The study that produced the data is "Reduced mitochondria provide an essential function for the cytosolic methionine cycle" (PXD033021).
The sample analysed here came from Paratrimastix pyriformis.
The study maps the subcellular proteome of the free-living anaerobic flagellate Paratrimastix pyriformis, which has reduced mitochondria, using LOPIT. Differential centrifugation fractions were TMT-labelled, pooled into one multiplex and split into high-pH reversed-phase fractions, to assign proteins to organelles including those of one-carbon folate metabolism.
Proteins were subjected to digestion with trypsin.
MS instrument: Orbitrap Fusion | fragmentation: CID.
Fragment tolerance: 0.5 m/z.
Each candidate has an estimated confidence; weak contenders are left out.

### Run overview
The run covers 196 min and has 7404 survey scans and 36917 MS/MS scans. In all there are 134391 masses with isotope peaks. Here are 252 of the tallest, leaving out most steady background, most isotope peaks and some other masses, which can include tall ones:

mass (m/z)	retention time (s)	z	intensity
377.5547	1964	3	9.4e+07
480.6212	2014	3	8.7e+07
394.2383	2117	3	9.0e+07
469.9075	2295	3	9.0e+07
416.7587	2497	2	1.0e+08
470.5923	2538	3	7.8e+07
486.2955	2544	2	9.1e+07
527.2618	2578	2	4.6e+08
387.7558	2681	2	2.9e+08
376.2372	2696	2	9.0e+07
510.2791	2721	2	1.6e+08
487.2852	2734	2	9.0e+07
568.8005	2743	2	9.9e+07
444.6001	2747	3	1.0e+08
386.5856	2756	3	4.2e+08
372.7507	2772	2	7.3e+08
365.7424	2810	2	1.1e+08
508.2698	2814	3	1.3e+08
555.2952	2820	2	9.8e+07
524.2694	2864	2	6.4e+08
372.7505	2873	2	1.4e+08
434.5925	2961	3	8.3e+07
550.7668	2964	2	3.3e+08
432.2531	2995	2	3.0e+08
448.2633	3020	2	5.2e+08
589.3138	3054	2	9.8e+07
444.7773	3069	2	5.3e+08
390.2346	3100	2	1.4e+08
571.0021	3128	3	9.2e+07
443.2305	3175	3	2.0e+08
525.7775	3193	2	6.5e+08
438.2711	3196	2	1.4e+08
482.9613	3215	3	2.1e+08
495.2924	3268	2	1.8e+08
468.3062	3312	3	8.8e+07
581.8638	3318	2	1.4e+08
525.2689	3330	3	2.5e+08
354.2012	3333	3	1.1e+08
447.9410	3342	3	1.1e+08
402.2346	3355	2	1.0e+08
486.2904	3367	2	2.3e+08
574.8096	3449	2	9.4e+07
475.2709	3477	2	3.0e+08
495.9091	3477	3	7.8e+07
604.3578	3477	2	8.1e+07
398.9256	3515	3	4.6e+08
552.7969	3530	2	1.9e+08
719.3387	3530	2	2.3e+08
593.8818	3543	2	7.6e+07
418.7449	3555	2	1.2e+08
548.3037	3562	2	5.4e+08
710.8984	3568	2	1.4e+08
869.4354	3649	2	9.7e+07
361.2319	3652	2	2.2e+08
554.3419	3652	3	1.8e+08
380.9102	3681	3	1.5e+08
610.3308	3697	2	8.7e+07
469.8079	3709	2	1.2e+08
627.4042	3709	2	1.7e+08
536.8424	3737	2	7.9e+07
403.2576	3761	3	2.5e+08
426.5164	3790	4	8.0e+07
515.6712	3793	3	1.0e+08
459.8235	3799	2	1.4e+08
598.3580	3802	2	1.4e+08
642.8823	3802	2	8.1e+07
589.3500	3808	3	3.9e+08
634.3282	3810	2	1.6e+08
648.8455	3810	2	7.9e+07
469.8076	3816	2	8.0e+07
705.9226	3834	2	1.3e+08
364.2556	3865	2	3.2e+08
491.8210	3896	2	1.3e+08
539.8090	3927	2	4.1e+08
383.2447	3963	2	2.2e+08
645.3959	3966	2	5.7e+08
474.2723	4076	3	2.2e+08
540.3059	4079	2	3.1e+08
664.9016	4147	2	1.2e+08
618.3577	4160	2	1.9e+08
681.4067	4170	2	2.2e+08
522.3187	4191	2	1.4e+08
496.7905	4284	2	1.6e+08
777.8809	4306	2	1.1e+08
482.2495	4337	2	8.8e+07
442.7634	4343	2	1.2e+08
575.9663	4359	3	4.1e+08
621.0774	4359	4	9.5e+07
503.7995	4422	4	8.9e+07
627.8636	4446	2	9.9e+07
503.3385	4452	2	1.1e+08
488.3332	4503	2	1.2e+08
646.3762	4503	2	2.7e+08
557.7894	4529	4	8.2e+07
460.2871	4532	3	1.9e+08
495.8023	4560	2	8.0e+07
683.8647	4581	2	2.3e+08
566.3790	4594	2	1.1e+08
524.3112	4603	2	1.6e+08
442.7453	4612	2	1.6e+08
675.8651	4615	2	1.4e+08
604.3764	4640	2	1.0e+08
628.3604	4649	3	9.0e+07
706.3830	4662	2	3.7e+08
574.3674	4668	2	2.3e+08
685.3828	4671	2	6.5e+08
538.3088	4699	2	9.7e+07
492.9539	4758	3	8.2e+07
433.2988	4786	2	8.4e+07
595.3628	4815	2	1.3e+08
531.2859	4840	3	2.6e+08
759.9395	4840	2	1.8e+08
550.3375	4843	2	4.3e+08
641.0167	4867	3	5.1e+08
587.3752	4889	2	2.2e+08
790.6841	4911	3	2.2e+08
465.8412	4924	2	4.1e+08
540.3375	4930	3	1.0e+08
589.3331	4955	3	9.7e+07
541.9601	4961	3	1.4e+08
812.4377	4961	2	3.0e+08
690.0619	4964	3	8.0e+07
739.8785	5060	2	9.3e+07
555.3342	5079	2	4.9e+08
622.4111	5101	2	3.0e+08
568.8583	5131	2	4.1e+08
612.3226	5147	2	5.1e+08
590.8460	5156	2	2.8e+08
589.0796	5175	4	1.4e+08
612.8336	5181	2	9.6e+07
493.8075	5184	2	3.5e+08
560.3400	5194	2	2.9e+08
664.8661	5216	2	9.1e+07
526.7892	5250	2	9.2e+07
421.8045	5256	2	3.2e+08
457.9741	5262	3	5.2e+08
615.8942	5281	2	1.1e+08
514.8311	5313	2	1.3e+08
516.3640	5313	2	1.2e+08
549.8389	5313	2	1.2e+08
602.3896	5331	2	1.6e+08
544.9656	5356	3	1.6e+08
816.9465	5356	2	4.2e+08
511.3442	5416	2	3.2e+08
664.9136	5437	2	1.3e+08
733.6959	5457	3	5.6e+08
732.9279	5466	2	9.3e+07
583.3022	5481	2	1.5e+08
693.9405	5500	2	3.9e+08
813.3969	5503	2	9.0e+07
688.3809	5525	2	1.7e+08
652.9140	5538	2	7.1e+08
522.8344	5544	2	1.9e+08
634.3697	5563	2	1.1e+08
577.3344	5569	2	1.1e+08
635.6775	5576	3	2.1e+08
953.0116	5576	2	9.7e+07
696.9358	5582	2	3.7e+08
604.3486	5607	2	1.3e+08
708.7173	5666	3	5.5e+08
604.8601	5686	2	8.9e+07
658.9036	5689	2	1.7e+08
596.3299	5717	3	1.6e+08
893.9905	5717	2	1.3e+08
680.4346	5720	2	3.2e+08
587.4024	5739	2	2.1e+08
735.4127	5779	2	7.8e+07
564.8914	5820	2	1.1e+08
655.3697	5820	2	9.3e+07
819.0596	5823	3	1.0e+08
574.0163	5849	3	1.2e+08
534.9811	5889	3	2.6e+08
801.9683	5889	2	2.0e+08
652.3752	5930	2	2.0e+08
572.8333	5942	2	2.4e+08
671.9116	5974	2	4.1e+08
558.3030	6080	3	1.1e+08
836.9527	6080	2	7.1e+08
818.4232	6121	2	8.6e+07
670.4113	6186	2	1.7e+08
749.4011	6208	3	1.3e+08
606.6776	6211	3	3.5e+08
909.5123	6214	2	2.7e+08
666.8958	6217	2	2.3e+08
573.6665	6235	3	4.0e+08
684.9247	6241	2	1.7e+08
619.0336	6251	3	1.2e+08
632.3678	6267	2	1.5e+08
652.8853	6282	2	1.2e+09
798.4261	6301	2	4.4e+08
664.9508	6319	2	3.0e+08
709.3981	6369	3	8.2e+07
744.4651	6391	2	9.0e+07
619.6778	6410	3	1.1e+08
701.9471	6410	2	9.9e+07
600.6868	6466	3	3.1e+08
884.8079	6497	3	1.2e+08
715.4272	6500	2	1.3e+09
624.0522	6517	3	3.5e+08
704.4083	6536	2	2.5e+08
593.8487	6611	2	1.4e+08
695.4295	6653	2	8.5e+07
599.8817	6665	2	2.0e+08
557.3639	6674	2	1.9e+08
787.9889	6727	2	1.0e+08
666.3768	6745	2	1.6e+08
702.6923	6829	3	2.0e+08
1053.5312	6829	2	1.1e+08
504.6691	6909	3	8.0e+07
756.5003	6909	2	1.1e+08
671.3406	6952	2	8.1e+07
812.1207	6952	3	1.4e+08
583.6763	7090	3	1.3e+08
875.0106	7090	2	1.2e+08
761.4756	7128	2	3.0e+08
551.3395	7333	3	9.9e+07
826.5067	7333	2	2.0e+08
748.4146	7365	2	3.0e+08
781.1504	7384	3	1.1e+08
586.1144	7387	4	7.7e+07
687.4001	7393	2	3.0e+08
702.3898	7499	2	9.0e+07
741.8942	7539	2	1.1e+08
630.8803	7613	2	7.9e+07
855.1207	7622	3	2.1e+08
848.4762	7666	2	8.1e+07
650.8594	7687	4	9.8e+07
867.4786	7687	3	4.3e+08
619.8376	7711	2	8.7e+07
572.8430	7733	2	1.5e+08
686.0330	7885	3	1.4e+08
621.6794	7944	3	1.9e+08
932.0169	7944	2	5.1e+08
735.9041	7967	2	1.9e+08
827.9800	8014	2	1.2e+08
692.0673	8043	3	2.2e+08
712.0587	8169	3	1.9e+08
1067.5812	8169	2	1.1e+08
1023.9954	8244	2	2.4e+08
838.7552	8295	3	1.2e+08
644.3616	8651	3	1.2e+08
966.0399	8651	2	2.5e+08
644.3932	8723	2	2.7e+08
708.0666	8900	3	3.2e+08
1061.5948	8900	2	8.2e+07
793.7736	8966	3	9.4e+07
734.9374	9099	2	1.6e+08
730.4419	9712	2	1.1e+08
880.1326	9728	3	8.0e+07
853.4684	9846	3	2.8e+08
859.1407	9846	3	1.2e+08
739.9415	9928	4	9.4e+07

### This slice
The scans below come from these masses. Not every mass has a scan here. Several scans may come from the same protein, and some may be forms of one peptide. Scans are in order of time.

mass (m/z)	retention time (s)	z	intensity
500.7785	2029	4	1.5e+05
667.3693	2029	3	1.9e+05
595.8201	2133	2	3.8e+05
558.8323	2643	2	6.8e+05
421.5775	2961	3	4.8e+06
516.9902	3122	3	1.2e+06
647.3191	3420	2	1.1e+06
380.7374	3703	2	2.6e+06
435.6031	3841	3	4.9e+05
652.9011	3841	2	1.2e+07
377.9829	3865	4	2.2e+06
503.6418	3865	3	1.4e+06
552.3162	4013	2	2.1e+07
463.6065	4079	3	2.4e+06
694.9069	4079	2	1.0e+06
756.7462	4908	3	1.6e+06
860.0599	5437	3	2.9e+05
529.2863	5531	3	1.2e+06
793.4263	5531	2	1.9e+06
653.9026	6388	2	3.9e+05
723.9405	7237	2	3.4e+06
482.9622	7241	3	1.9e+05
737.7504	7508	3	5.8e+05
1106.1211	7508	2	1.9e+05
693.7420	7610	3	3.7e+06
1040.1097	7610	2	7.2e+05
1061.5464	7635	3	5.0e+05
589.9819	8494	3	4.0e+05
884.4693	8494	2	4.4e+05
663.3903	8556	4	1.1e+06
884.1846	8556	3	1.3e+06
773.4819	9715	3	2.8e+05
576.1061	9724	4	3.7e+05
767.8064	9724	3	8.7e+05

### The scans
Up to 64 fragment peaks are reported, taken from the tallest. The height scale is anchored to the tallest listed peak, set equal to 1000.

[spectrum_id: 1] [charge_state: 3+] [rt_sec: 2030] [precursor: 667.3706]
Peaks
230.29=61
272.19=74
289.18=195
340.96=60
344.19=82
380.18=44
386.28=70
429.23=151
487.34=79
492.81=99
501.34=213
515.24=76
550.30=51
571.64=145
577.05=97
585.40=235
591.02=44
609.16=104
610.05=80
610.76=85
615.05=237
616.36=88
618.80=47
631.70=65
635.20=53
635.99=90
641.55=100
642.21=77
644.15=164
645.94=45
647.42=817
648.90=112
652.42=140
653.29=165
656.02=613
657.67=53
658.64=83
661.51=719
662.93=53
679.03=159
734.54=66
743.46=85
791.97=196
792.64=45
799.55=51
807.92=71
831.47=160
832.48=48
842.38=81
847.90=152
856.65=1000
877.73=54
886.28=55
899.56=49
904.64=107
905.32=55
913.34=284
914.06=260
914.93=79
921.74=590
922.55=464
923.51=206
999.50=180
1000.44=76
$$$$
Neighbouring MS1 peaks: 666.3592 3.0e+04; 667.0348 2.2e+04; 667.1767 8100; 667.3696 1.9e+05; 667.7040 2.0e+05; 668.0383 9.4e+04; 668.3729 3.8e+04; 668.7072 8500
Proposed peptide: (tmt)-REEK(tmt)PAPSTQENR
Assignment confidence: 0.99
Source protein: RRM domain-containing protein (PAPYR_2033, A0ABQ8UUN9)
Fragment annotation: b11++ (856.65), y5 (647.42), parent-H2O+++ (661.51), b12++ (913.34), b6++ (585.40), b4++ (501.34), b10++ (791.97), y2 (289.18), y9 (999.50), y7 (831.47), y10++ (679.03), b11+++ (571.64), b12-H2O++ (904.64), a3 (616.36), y11++ (743.46), a2 (487.34), b2 (515.24), y9 M+1 (1000.44), y2-NH3 (272.19), y12++ (807.92), b1 (386.28), y7 M+1 (832.48)

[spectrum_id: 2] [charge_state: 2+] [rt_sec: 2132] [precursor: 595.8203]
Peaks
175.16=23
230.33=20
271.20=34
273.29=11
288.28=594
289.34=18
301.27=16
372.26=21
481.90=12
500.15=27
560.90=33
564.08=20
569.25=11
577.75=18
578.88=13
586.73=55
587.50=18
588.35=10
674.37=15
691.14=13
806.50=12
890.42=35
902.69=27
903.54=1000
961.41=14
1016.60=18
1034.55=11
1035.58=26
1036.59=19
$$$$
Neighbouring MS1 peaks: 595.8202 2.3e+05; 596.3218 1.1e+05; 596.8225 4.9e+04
Proposed peptide: (tmt)-AAQSSGGDLR
Assignment confidence: 0.99
Source protein: Signal recognition particle subunit SRP68 (PAPYR_11330, A0ABQ8U6U6)
Fragment annotation: b8 (903.54), y2 (288.28), parent-H2O++ (586.73), y9 (890.42), y2-NH3 (271.20), y1 (175.16), b2 (372.26), b9 (1016.60), b1 (301.27), a1 (273.29)

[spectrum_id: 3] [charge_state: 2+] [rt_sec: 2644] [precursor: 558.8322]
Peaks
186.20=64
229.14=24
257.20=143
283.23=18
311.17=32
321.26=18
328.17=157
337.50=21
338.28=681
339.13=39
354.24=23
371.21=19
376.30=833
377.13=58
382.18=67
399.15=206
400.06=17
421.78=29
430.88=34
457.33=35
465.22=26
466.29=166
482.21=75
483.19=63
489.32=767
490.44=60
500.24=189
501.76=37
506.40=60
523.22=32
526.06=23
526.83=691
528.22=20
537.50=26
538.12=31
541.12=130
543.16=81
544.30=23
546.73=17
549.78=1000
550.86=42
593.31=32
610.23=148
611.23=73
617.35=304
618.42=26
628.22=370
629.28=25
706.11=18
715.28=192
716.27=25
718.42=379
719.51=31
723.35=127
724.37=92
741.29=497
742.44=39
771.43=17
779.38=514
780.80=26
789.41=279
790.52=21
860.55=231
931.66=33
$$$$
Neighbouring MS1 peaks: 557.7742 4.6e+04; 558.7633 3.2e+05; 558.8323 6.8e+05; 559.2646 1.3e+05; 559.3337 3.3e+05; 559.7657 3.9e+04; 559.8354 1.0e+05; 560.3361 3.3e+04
Proposed peptide: NAAAATQIK(tmt)
Assignment confidence: 0.99
Source protein: Signal recognition particle subunit SRP68 (PAPYR_11330, A0ABQ8U6U6)
Fragment annotation: parent-H2O++ (549.78), y1 (376.30), y2 (489.32), b8 (741.29), y4 (718.42), b7 (628.22), y3 (617.35), y5 (789.41), y6 (860.55), b5 (399.15), b6 (500.24), y7++ (466.29), b4 (328.17), b7-H2O (610.23), b3 (257.20), b8-H2O (723.35), b6-H2O (482.21), b5-NH3 (382.18), y2 M+1 (490.44), y1 M+1 (377.13), b8 M+1 (742.44), y8++ (501.76), y6++ (430.88), y7 (931.66), b4-NH3 (311.17), y4 M+1 (719.51), y3 M+1 (618.42), b7 M+1 (629.28), a3 (229.14), y5 M+1 (790.52), b5 M+1 (400.06), y5-H2O (771.43)

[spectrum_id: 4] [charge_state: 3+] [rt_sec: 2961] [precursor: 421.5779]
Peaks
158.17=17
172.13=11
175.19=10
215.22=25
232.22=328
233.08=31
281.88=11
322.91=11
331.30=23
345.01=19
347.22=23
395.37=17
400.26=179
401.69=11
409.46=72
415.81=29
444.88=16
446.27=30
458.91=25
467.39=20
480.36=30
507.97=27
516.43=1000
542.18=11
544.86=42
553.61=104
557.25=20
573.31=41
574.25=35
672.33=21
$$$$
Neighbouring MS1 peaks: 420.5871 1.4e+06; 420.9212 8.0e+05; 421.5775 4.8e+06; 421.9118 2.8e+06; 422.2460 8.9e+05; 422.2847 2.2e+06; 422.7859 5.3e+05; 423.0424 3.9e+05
Proposed peptide: (tmt)-RGFVQVDGR
Assignment confidence: 0.99
Source protein: Glycine cleavage system protein L (PAPYR_5544, A0ABQ8UH81)
Fragment annotation: b7++ (516.43), y2 (232.22), b5-H2O++ (400.26), b5++ (409.46), b8++ (544.86), b3-NH3 (573.31), y4 (446.27), parent-H2O+++ (415.81), b6++ (458.91), y3 (347.22)

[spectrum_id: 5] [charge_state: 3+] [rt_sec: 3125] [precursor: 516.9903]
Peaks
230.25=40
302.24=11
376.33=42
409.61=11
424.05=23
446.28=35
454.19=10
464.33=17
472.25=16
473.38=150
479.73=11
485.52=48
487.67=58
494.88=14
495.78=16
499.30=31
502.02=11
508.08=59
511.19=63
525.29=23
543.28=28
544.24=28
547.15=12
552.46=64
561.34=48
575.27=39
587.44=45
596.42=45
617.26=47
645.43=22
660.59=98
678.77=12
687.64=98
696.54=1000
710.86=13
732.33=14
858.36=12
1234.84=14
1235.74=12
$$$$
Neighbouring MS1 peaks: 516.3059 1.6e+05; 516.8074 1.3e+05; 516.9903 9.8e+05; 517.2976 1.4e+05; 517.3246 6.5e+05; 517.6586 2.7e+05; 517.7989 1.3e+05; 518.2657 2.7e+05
Proposed peptide: (tmt)-SEEQLK(tmt)K(tmt)
Assignment confidence: 0.99
Source protein: Glycine cleavage system protein L (PAPYR_5544, A0ABQ8UH81)
Fragment annotation: y5++ (552.46), parent-H2O+++ (511.19), y4++ (487.67), y6++ (617.26), b6++ (587.44), y1 (376.33), b3 (575.27), b2 (446.28), y3++ (424.05)

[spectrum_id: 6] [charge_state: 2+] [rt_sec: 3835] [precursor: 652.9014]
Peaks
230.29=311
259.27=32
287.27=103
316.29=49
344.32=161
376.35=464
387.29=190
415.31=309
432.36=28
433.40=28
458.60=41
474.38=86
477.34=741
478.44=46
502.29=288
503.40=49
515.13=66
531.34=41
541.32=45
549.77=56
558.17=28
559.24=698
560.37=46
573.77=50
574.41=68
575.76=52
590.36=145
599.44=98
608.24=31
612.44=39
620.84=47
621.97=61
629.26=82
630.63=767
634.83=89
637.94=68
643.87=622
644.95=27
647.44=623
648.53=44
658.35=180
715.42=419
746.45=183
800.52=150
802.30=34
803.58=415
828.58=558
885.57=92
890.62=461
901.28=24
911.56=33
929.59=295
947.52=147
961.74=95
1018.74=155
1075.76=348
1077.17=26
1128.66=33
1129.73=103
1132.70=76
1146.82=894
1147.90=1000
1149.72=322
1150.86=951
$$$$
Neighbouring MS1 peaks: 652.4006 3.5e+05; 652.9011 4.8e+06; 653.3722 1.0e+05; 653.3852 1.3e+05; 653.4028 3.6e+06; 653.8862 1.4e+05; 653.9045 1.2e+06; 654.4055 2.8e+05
Proposed peptide: (tmt)-GGASGVGITK(tmt)
Assignment confidence: 0.99
Source protein: Syntaxin 8 (PAPYR_7287, A0ABQ8UJ22)
Fragment annotation: y2 (477.34), b5 (559.24), y4 (647.44), parent-H2O++ (643.87), b8 (828.58), y1 (376.35), y7 (890.62), b7 (715.42), y6 (803.58), b3 (415.31), b9 (929.59), b4 (502.29), a3 (387.29), y5 (746.45), b6 (658.35), b2 (344.32), y9 (1018.74), a8 (800.52), y3 (590.36), b1 (287.27), y8 (961.74), a4 (474.38), a2 (316.29), b4 M+1 (503.40), y2 M+1 (478.44), b5 M+1 (560.37), b5-H2O (541.32), y4 M+1 (648.53), a5 (531.34), b9-H2O (911.56), a1 (259.27)

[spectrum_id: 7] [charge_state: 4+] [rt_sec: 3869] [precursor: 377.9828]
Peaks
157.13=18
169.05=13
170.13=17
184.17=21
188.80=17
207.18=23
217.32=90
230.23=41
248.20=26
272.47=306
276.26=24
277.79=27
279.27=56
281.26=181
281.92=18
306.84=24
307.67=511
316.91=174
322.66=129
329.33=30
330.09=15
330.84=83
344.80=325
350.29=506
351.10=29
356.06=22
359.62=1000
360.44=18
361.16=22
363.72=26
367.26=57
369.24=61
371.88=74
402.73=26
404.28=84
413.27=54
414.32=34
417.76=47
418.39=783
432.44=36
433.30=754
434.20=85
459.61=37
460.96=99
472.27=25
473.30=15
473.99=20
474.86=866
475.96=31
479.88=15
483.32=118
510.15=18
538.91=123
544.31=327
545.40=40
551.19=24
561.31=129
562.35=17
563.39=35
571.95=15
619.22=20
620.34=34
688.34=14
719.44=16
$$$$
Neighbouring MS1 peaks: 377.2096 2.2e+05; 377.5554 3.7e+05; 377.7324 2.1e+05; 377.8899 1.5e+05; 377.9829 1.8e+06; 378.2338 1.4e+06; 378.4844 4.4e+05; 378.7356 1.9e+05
Proposed peptide: (tmt)-HALHFLQGK(tmt)
Assignment confidence: 0.99
Source protein: Signal recognition particle subunit SRP68 (PAPYR_11330, A0ABQ8U6U6)
Fragment annotation: b7+++ (359.62), b6++ (474.86), b5++ (418.39), y2 (433.30), b4++ (344.80), y3++ (281.26), b6+++ (316.91), y3 (561.31), b7++ (538.91), y2++ (217.32), y2 M+1 (434.20), b1 (367.26), y3 M+1 (562.35)

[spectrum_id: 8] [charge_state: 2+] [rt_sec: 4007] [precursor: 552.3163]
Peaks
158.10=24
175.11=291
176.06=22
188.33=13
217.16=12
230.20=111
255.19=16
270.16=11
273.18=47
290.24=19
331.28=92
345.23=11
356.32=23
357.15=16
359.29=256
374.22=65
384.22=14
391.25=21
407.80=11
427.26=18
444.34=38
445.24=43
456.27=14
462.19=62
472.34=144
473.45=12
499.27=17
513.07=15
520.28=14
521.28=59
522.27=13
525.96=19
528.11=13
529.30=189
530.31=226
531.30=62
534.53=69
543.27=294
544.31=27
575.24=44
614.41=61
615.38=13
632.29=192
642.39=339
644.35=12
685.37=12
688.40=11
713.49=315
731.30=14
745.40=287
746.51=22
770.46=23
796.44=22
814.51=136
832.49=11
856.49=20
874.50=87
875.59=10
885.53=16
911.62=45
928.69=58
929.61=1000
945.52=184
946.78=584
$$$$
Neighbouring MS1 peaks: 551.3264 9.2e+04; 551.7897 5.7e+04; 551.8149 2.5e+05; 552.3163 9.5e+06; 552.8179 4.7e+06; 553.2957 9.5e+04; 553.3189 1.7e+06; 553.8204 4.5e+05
Proposed peptide: (tmt)-ELGIATDR
Assignment confidence: 0.99
Source protein: Glycine cleavage system protein L (PAPYR_5544, A0ABQ8UH81)
Fragment annotation: b7 (929.61), b4 (642.39), b5 (713.49), parent-H2O++ (543.27), y1 (175.11), y7 (745.40), b1 (359.29), y6 (632.29), b3 (529.30), b2 (472.34), b6 (814.51), a1 (331.28), y3-NH3 (374.22), y4 (462.19), y2-NH3 (273.18), b7-H2O (911.62), y5 (575.24), y4-NH3 (445.24), a2 (444.34), y1-NH3 (158.10), b6-H2O (796.44), y7 M+1 (746.51), y3 (391.25), b2 M+1 (473.45)

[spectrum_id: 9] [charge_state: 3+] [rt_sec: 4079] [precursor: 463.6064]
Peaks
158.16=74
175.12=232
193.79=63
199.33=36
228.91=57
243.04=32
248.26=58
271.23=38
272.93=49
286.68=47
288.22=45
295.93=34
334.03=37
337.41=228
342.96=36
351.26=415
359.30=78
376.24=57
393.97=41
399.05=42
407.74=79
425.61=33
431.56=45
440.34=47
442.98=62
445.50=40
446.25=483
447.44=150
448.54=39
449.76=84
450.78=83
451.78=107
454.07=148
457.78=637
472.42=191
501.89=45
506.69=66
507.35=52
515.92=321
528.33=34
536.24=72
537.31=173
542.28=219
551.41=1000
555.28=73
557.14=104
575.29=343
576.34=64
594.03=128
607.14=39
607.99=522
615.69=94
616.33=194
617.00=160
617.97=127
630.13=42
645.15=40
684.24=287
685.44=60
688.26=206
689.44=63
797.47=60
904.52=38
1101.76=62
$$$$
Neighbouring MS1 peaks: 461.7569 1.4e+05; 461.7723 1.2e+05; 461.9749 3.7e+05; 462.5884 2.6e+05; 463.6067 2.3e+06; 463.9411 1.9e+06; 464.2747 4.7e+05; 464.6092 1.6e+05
Proposed peptide: (tmt)-RVSELESALR
Assignment confidence: 0.99
Source protein: Syntaxin 8 (PAPYR_7287, A0ABQ8UJ22)
Fragment annotation: b8++ (551.41), parent-H2O+++ (457.78), b9++ (607.99), y4 (446.25), b4++ (351.26), y5 (575.29), b7++ (515.92), b4-NH3 (684.24), y1 (175.12), b8-H2O++ (542.28), y6 (688.26), b6++ (472.42), y4 M+1 (447.44), b5++ (407.74), y3 (359.30), y1-NH3 (158.16), b3-NH3 (555.28), y5 M+1 (576.34), y6 M+1 (689.44), b1++ (193.79), b8 (1101.76), b3++ (286.68), y2-NH3 (271.23), y8 (904.52)

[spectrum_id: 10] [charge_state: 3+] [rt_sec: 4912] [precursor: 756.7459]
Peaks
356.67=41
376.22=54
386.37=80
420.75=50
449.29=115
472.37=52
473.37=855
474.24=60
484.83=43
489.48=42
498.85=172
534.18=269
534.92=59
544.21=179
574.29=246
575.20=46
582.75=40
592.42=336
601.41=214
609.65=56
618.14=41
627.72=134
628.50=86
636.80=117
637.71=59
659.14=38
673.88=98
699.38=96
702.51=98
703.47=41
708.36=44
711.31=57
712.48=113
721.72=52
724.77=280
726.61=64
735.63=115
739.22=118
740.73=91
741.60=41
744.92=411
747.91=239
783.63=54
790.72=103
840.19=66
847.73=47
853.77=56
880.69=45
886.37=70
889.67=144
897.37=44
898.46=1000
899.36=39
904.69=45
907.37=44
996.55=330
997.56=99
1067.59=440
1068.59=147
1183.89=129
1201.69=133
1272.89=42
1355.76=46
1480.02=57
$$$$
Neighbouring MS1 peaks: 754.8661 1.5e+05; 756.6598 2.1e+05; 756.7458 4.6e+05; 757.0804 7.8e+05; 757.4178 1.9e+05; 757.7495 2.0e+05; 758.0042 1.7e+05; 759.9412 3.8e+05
Proposed peptide: (tmt)-EGQPAQGVAPSLDSQTPK(tmt)
Assignment confidence: 0.99
Source protein: Tip elongation aberrant protein 1 (PAPYR_7034, A0ABQ8UDT9)
Fragment annotation: b16++ (898.46), y2 (473.37), b9 (1067.59), y9-H2O++ (592.42), b8 (996.55), b9++ (534.18), y3 or b10-H2O++ (574.29), y9++ (601.41), b3 (544.21), b8++ (498.85), b9 M+1 (1068.59), b16-H2O++ (889.67), y9 (1201.69), y10++ (636.80), b7++ (449.29), b5 (712.48), b8 M+1 (997.56), b12-H2O++ (673.88), y4 (702.51), b13++ (740.73), y2 M+1 (474.24), y1 (376.22), b7 (897.37), y4 M+1 (703.47), b10++ (582.75)

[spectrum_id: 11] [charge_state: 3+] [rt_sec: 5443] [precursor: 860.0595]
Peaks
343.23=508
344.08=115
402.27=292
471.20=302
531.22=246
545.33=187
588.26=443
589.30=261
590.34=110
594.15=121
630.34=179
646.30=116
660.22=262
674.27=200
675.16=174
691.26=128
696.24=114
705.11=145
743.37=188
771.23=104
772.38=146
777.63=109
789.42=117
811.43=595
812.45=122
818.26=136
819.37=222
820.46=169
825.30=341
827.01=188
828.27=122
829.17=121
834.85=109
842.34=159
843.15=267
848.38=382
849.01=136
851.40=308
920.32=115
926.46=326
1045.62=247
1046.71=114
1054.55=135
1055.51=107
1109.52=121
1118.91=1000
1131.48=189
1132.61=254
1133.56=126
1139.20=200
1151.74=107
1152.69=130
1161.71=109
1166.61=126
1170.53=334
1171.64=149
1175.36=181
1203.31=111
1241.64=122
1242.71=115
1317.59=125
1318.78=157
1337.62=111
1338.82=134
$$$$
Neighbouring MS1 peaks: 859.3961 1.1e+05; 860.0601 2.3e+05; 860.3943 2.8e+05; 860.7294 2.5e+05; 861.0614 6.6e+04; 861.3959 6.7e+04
Proposed peptide: (tmt)-ADFQQTSGSWADEDPDQQPAR
Assignment confidence: 0.99
Source protein: RRM domain-containing protein (PAPYR_2033, A0ABQ8UUN9)
Fragment annotation: b18++ (1118.91), y7 (811.43), y3 (343.23), y10 (1170.53), y8 (926.46), y4 (471.20), b17-H2O++ (1045.62), b5 (819.37), b13++ (827.01), b3-H2O (545.33), y10 M+1 (1171.64), b11++ (705.11), b17++ (1054.55), y7 M+1 (812.45), y11 (1241.64), b18-H2O++ (1109.52), y11 M+1 (1242.71), b10 (1337.62), y9 (1055.51)

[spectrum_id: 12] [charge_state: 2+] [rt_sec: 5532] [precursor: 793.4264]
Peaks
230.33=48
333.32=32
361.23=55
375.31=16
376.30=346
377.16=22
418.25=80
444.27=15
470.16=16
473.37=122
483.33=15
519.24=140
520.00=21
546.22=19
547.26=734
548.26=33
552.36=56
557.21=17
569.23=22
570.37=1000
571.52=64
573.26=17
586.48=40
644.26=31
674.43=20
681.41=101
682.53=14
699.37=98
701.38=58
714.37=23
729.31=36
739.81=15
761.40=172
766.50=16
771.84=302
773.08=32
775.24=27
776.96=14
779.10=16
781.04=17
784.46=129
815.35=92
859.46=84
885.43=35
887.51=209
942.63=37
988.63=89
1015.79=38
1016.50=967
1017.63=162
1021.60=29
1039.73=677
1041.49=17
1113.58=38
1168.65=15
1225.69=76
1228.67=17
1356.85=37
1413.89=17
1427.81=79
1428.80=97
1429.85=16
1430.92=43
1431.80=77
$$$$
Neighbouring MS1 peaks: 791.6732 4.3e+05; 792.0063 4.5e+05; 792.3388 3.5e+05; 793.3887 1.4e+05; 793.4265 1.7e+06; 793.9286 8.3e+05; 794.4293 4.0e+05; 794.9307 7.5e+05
Proposed peptide: (tmt)-MGEPGWEPPK(tmt)
Assignment confidence: 0.99
Source protein: Syntaxin 8 (PAPYR_7287, A0ABQ8UJ22)
Fragment annotation: y3 (570.37), b7 (1016.50), b3 (547.26), y7 (1039.73), y1 (376.30), b6 (887.51), b7 M+1 (1017.63), a3 (519.24), parent-H2O++ (784.46), y2 (473.37), y4-H2O (681.41), y4 (699.37), a6 (859.46), b2 (418.25), y9 (1225.69), y3 M+1 (571.52), b5 (701.38), y3-H2O (552.36), b1 (361.23), b8 (1113.58), y6 (942.63), y5 (885.43), b3 M+1 (548.26), a1 (333.32), b4 (644.26), y7-H2O (1021.60), y1 M+1 (377.16), y4-H2O M+1 (682.53)

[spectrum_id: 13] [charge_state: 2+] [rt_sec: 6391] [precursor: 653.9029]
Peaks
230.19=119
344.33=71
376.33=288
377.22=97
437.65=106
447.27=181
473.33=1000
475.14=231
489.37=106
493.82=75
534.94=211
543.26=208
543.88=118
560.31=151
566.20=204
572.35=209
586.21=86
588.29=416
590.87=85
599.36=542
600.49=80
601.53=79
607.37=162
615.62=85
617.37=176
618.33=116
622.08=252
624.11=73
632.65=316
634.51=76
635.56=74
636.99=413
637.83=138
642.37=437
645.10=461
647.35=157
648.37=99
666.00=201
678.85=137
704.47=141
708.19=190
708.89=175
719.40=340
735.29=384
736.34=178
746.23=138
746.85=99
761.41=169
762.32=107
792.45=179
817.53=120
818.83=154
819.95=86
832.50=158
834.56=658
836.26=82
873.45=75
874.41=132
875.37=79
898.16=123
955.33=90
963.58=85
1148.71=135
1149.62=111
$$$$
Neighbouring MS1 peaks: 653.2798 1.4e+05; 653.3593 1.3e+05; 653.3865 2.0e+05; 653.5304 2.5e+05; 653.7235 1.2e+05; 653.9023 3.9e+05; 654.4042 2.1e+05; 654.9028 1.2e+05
Proposed peptide: (tmt)-NMLFVPK(tmt)
Assignment confidence: 0.99
Source protein: Uncharacterized protein (PAPYR_8206, A0ABQ8UGW3)
Fragment annotation: y2 (473.33), b5 (834.56), parent-H2O++ (645.10), b3 (588.29), b4 (735.29), y4 (719.40), y1 (376.33), b2 (475.14), y3 (572.35), a2 (447.27), b4 M+1 (736.34), y5 (832.50), a3 (560.31), y1 M+1 (377.22), y6 (963.58), b1 (344.33)

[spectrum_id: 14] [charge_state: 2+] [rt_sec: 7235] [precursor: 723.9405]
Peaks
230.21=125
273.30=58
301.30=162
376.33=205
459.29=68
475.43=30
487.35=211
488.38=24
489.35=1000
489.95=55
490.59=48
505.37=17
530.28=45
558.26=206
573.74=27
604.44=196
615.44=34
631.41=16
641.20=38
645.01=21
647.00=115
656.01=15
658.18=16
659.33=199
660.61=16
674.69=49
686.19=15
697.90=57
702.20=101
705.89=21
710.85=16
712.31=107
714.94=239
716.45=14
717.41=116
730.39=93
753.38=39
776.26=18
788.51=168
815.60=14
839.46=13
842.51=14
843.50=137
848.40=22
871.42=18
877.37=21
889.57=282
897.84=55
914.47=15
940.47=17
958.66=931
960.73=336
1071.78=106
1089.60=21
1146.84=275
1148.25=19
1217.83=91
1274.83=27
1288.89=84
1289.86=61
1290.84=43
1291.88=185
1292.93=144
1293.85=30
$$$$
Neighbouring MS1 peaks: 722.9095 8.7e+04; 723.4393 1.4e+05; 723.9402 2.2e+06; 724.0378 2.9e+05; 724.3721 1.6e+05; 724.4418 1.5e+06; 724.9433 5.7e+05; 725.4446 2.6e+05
Proposed peptide: (tmt)-AWATALDLK(tmt)
Assignment confidence: 0.99
Source protein: Signal recognition particle subunit SRP68 (PAPYR_11330, A0ABQ8U6U6)
Fragment annotation: y2 (489.35), b7 (958.66), y7 (960.73), y6 (889.57), y8 (1146.84), parent-H2O++ (714.94), b2 (487.35), b3 (558.26), y1 (376.33), b4 (659.33), y3 (604.44), y5 (788.51), b1 (301.30), b6 (843.50), y4 (717.41), b5-H2O (712.31), b8 (1071.78), b5 (730.39), a2 (459.29), a1 (273.30), a3 (530.28), b4-H2O (641.20), b2 M+1 (488.38)

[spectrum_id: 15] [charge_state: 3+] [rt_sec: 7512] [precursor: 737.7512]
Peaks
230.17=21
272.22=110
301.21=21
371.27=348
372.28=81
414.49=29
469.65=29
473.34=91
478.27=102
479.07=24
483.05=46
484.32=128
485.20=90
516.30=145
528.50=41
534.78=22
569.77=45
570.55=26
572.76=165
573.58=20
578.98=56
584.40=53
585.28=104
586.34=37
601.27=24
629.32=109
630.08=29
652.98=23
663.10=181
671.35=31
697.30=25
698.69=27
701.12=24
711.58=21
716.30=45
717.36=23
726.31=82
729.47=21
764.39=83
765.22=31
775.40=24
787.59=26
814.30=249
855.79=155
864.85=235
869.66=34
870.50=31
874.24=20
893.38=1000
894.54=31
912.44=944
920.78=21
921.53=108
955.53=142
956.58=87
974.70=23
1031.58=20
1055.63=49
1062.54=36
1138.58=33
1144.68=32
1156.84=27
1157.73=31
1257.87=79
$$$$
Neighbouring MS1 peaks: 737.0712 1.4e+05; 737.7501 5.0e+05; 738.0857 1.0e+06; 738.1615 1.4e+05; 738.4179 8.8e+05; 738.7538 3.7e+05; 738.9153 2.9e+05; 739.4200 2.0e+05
Proposed peptide: (tmt)-QPATVTEVTWQGVTIPVR
Assignment confidence: 0.90
Source protein: Signal recognition particle subunit SRP68 (PAPYR_11330, A0ABQ8U6U6)
Fragment annotation: b15-H2O++ (912.44), y3 (371.27), b13++ (814.30), b14++ (864.85), b10-H2O++ (663.10), b14-H2O++ (855.79), y4 (484.32), y5 (585.28), b12++ (764.39), b5 (726.31), y3 M+1 (372.28), y5 M+1 (586.34), y8 (869.66)

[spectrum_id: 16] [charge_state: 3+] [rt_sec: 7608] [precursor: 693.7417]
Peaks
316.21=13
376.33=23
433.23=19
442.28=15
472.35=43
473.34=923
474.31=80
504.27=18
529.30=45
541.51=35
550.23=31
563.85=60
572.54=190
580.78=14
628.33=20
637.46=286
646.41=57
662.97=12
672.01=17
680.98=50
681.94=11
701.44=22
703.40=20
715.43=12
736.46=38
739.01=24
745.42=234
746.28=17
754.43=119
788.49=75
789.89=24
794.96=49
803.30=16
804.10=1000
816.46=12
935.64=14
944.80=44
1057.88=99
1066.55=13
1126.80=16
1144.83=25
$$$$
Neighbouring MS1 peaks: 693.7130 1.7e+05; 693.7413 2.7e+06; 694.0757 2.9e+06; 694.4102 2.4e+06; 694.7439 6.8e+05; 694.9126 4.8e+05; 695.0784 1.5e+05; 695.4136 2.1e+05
Proposed peptide: (tmt)-IVVSSTGALSFSEVPK(tmt)
Assignment confidence: 0.99
Source protein: Glycine cleavage system protein L (PAPYR_5544, A0ABQ8UH81)
Fragment annotation: b14++ (804.10), y2 (473.34), b11-H2O++ (637.46), b13-H2O++ (745.42), y3 (572.54), b13++ (754.43), b9 (1057.88), y2 M+1 (474.31), y5 (788.49), b10-H2O++ (563.85), b11++ (646.41), b12-H2O++ (680.98), b14-H2O++ (794.96), b9++ (529.30), b8 (944.80), b3 (541.51), b10 (1144.83), y1 (376.33), y4 (701.44), b4 (628.33)

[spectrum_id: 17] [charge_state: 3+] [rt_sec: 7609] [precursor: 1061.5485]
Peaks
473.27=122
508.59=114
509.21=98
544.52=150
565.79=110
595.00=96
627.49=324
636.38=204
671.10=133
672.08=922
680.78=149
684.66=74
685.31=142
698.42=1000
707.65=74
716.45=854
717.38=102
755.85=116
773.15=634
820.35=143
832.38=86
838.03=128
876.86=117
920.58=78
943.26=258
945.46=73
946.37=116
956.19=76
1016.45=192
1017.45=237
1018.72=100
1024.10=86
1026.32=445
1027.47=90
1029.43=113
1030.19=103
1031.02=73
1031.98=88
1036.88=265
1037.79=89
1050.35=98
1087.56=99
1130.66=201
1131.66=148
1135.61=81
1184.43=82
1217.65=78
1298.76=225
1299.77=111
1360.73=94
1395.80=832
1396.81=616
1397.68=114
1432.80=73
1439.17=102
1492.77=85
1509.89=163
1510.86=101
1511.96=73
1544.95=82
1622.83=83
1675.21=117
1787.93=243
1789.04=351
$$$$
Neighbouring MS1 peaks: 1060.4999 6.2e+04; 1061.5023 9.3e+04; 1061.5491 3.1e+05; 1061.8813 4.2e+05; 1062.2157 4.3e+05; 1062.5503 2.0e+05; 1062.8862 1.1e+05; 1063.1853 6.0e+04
Proposed peptide: (tmt)-AQQQFLAATTAAIENPPAPAAASAAAEESR
Assignment confidence: 0.90
Source protein: Signal recognition particle subunit SRP68 (PAPYR_11330, A0ABQ8U6U6)
Fragment annotation: y15++ (698.42), b12++ or y7-NH3 (716.45), y15 (1395.80), b13++ (773.15), b16++ (943.26), b15 (1787.93), y14 (1298.76), y12 (1130.66), b7 or y11-NH3 (1016.45), y16 (1509.89), b8++ (544.52), y12 M+1 (1131.66), y8 (820.35), b4 (685.31), y18++ (876.86), y16++ (755.85), y14 M+1 (1299.77), y12++ (565.79), y16 M+1 (1510.86), b8 (1087.56), b9++ (595.00), b11 (1360.73), b5 (832.38), y16-NH3 (1492.77), b13 (1544.95), y29-H2O++ (1432.80)

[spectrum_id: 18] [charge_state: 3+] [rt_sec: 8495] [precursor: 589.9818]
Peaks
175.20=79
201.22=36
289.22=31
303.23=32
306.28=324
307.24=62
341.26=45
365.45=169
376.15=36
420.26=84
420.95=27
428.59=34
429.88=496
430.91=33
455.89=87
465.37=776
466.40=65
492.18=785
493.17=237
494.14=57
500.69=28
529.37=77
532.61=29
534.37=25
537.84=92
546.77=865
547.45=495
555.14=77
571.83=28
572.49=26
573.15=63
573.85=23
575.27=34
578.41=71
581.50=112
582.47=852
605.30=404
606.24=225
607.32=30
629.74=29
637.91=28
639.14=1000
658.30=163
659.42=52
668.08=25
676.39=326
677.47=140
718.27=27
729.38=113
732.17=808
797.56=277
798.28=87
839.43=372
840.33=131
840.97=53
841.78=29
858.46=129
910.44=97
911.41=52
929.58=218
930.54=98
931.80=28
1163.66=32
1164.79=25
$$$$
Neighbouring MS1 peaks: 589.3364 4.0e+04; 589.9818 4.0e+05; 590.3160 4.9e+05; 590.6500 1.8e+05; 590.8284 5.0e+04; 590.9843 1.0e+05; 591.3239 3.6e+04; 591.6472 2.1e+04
Proposed peptide: (tmt)-SIVEAEAYALWMR
Assignment confidence: 0.99
Source protein: Signal recognition particle subunit SRP68 (PAPYR_11330, A0ABQ8U6U6)
Fragment annotation: b10++ (639.14), b8++ (546.77), b9++ (582.47), b11++ (732.17), y3 (492.18), b7++ (465.37), b6++ (429.88), y4 (605.30), y6 (839.43), y5 (676.39), y2 (306.28), b12++ (797.56), y3 M+1 (493.17), b7 (929.58), b4 or y5-H2O (658.30), y5 M+1 (677.47), y6 M+1 (840.33), b6 (858.46), b5 (729.38), b7 M+1 (930.54), y7 (910.44), b8-H2O++ (537.84), y7++ (455.89), y6++ (420.26), y1 (175.20), b3 (529.37), y7 M+1 (911.41), b9 (1163.66), y4++ (303.23), a1 (289.22), b9 M+1 (1164.79)

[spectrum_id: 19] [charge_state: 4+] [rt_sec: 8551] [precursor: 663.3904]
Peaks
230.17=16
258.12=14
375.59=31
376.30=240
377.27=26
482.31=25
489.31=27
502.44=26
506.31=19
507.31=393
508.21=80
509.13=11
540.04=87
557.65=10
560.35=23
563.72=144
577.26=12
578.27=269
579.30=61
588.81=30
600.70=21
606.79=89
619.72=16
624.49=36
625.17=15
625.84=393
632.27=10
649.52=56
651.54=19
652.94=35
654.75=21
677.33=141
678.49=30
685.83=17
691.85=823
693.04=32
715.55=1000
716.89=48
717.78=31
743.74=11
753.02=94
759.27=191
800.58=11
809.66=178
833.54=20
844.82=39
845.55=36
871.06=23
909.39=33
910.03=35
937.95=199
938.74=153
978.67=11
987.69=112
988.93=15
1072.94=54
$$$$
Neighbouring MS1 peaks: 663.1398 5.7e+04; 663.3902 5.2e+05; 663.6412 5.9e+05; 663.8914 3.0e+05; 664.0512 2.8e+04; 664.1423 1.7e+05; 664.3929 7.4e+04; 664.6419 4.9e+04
Proposed peptide: (tmt)-ILGVHTIGGVAGEAIAEGVVAMK(tmt)
Assignment confidence: 0.99
Source protein: Glycine cleavage system protein L (PAPYR_5544, A0ABQ8UH81)
Fragment annotation: y2 (507.31), y3 (578.27), y1 (376.30), b18++ (937.95), b15++ (809.66), y4 (677.33), b19++ (987.69), b14++ (753.02), y2 M+1 (508.21), y3 M+1 (579.30), b11++ (624.49), b12++ (652.94), b17++ (909.39), b10++ (588.81), y4 M+1 (678.49), y2-H2O (489.31), y1 M+1 (377.27), y3-H2O (560.35), y6 (833.54)

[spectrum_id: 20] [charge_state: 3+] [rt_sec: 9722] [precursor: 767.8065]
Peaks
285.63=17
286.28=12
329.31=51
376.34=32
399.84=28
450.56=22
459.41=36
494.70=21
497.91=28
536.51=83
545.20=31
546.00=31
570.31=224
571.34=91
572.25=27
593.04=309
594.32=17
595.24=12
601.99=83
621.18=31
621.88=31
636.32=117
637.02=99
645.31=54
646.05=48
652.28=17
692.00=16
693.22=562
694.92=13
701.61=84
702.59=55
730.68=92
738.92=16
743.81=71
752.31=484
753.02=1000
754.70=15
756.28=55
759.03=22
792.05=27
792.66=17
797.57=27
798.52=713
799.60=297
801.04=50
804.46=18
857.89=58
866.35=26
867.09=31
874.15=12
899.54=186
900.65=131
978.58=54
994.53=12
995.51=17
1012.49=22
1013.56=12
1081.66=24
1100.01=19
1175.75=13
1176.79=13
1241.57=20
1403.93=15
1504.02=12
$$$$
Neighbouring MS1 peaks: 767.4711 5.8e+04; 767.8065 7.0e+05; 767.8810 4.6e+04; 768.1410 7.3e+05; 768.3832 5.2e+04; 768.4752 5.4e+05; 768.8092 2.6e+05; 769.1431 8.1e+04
Proposed peptide: (tmt)-VPPAPLLATLSLTPMPPK(tmt)
Assignment confidence: 0.99
Source protein: Signal recognition particle subunit SRP68 (PAPYR_11330, A0ABQ8U6U6)
Fragment annotation: y5 (798.52), y11++ or b12-H2O++ (693.22), b13++ (752.31), b10-H2O++ (593.04), y5 M+1 (799.60), y3 (570.31), y6 (899.54), y6 M+1 (900.65), b11-H2O++ (636.32), y3 M+1 (571.34), y4 (701.61), b10++ (601.99), b9-H2O++ (536.51), b1 (329.31), b14++ (801.04), y1 (376.34), y5++ (399.84), b14-H2O++ (792.05), y8-H2O (1081.66), b13 (1504.02)

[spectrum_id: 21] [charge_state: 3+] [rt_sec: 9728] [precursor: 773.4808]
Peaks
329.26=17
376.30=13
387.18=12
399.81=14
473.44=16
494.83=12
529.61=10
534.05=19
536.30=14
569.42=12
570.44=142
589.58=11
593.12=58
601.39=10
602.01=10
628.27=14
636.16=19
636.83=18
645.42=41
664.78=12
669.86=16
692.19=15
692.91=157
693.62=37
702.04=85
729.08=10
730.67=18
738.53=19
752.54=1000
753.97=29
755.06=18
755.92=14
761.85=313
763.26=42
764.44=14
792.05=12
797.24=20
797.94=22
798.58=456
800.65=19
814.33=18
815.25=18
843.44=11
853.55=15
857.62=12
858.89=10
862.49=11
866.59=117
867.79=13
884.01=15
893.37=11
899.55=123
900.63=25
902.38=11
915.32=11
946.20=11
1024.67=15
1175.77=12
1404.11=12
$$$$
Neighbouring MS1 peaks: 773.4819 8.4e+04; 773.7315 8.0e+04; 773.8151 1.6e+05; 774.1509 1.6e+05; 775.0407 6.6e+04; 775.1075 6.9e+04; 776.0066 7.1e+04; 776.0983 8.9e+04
Proposed peptide: (tmt)-VPPAPLLATLSLTPM(ox)PPK(tmt) as its M+1 isotope
Assignment confidence: 0.80
Alternative assignments: something else [0.20]
Source protein: Signal recognition particle subunit SRP68 (PAPYR_11330, A0ABQ8U6U6), if the peptide is right
Fragment annotation: b13++ (752.54), b12-H2O++ (692.91), y3 (570.44), b7-H2O (899.55), b12++ (702.04), b10-H2O++ (593.12), b11++ (645.42), b7-H2O M+1 (900.63)

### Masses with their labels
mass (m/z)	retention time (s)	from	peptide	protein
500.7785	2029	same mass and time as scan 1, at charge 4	(tmt)-REEK(tmt)PAPSTQENR	RRM domain-containing protein (A0ABQ8UUN9)
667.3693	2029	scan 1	(tmt)-REEK(tmt)PAPSTQENR	RRM domain-containing protein (A0ABQ8UUN9)
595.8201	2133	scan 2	(tmt)-AAQSSGGDLR	Signal recognition particle subunit SRP68 (A0ABQ8U6U6)
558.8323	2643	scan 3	NAAAATQIK(tmt)	Signal recognition particle subunit SRP68 (A0ABQ8U6U6)
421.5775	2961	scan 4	(tmt)-RGFVQVDGR	Glycine cleavage system protein L (A0ABQ8UH81)
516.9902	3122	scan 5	(tmt)-SEEQLK(tmt)K(tmt)	Glycine cleavage system protein L (A0ABQ8UH81)
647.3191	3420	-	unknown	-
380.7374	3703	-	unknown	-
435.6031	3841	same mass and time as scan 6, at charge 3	(tmt)-GGASGVGITK(tmt)	Syntaxin 8 (A0ABQ8UJ22)
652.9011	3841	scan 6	(tmt)-GGASGVGITK(tmt)	Syntaxin 8 (A0ABQ8UJ22)
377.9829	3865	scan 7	(tmt)-HALHFLQGK(tmt)	Signal recognition particle subunit SRP68 (A0ABQ8U6U6)
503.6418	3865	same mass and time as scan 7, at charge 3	(tmt)-HALHFLQGK(tmt)	Signal recognition particle subunit SRP68 (A0ABQ8U6U6)
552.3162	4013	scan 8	(tmt)-ELGIATDR	Glycine cleavage system protein L (A0ABQ8UH81)
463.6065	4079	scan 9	(tmt)-RVSELESALR	Syntaxin 8 (A0ABQ8UJ22)
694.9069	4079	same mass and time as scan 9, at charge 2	(tmt)-RVSELESALR	Syntaxin 8 (A0ABQ8UJ22)
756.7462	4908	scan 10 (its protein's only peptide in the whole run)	(tmt)-EGQPAQGVAPSLDSQTPK(tmt)	Tip elongation aberrant protein 1 (A0ABQ8UDT9) (rests on one peptide)
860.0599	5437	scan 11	(tmt)-ADFQQTSGSWADEDPDQQPAR	RRM domain-containing protein (A0ABQ8UUN9)
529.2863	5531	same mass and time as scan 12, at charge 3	(tmt)-MGEPGWEPPK(tmt)	Syntaxin 8 (A0ABQ8UJ22)
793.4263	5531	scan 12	(tmt)-MGEPGWEPPK(tmt)	Syntaxin 8 (A0ABQ8UJ22)
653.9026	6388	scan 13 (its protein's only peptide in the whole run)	(tmt)-NMLFVPK(tmt)	Uncharacterized protein (A0ABQ8UGW3) (rests on one peptide)
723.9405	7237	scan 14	(tmt)-AWATALDLK(tmt)	Signal recognition particle subunit SRP68 (A0ABQ8U6U6)
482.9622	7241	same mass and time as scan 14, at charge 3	(tmt)-AWATALDLK(tmt)	Signal recognition particle subunit SRP68 (A0ABQ8U6U6)
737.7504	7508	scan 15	(tmt)-QPATVTEVTWQGVTIPVR	Signal recognition particle subunit SRP68 (A0ABQ8U6U6)
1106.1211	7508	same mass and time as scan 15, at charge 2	(tmt)-QPATVTEVTWQGVTIPVR	Signal recognition particle subunit SRP68 (A0ABQ8U6U6)
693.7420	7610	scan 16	(tmt)-IVVSSTGALSFSEVPK(tmt)	Glycine cleavage system protein L (A0ABQ8UH81)
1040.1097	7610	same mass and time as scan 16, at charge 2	(tmt)-IVVSSTGALSFSEVPK(tmt)	Glycine cleavage system protein L (A0ABQ8UH81)
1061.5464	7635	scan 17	(tmt)-AQQQFLAATTAAIENPPAPAAASAAAEESR	Signal recognition particle subunit SRP68 (A0ABQ8U6U6)
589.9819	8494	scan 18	(tmt)-SIVEAEAYALWMR	Signal recognition particle subunit SRP68 (A0ABQ8U6U6)
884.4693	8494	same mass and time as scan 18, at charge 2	(tmt)-SIVEAEAYALWMR	Signal recognition particle subunit SRP68 (A0ABQ8U6U6)
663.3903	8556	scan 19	(tmt)-ILGVHTIGGVAGEAIAEGVVAMK(tmt)	Glycine cleavage system protein L (A0ABQ8UH81)
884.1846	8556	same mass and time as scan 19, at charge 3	(tmt)-ILGVHTIGGVAGEAIAEGVVAMK(tmt)	Glycine cleavage system protein L (A0ABQ8UH81)
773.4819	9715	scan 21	(tmt)-VPPAPLLATLSLTPM(ox)PPK(tmt) as its M+1 isotope (uncertain)	Signal recognition particle subunit SRP68 (A0ABQ8U6U6), if the peptide is right
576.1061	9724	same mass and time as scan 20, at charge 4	(tmt)-VPPAPLLATLSLTPMPPK(tmt)	Signal recognition particle subunit SRP68 (A0ABQ8U6U6)
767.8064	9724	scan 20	(tmt)-VPPAPLLATLSLTPMPPK(tmt)	Signal recognition particle subunit SRP68 (A0ABQ8U6U6)

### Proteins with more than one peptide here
- Scans 1 and 11: 2 peptides of RRM domain-containing protein (PAPYR_2033, A0ABQ8UUN9). These scans cover residues 8-28 and 262-274 of its 281 residues.
- Scans 2, 3, 7, 14, 15, 17, 18 and 20: 8 peptides of Signal recognition particle subunit SRP68 (PAPYR_11330, A0ABQ8U6U6). These scans cover residues 51-59, 88-96, 98-107, 138-150, 257-274, 561-569, 706-735 and 780-797 of its 838 residues. Scan 21 may belong here too.
- Scans 4, 5, 8, 16 and 19: 5 peptides of Glycine cleavage system protein L (PAPYR_5544, A0ABQ8UH81). These scans cover residues 159-174, 309-325, 390-396 and 435-457 of its 493 residues.
- Scans 6, 9 and 12: 3 peptides of Syntaxin 8 (PAPYR_7287, A0ABQ8UJ22). These scans cover residues 144-153, 168-177 and 235-244 of its 333 residues.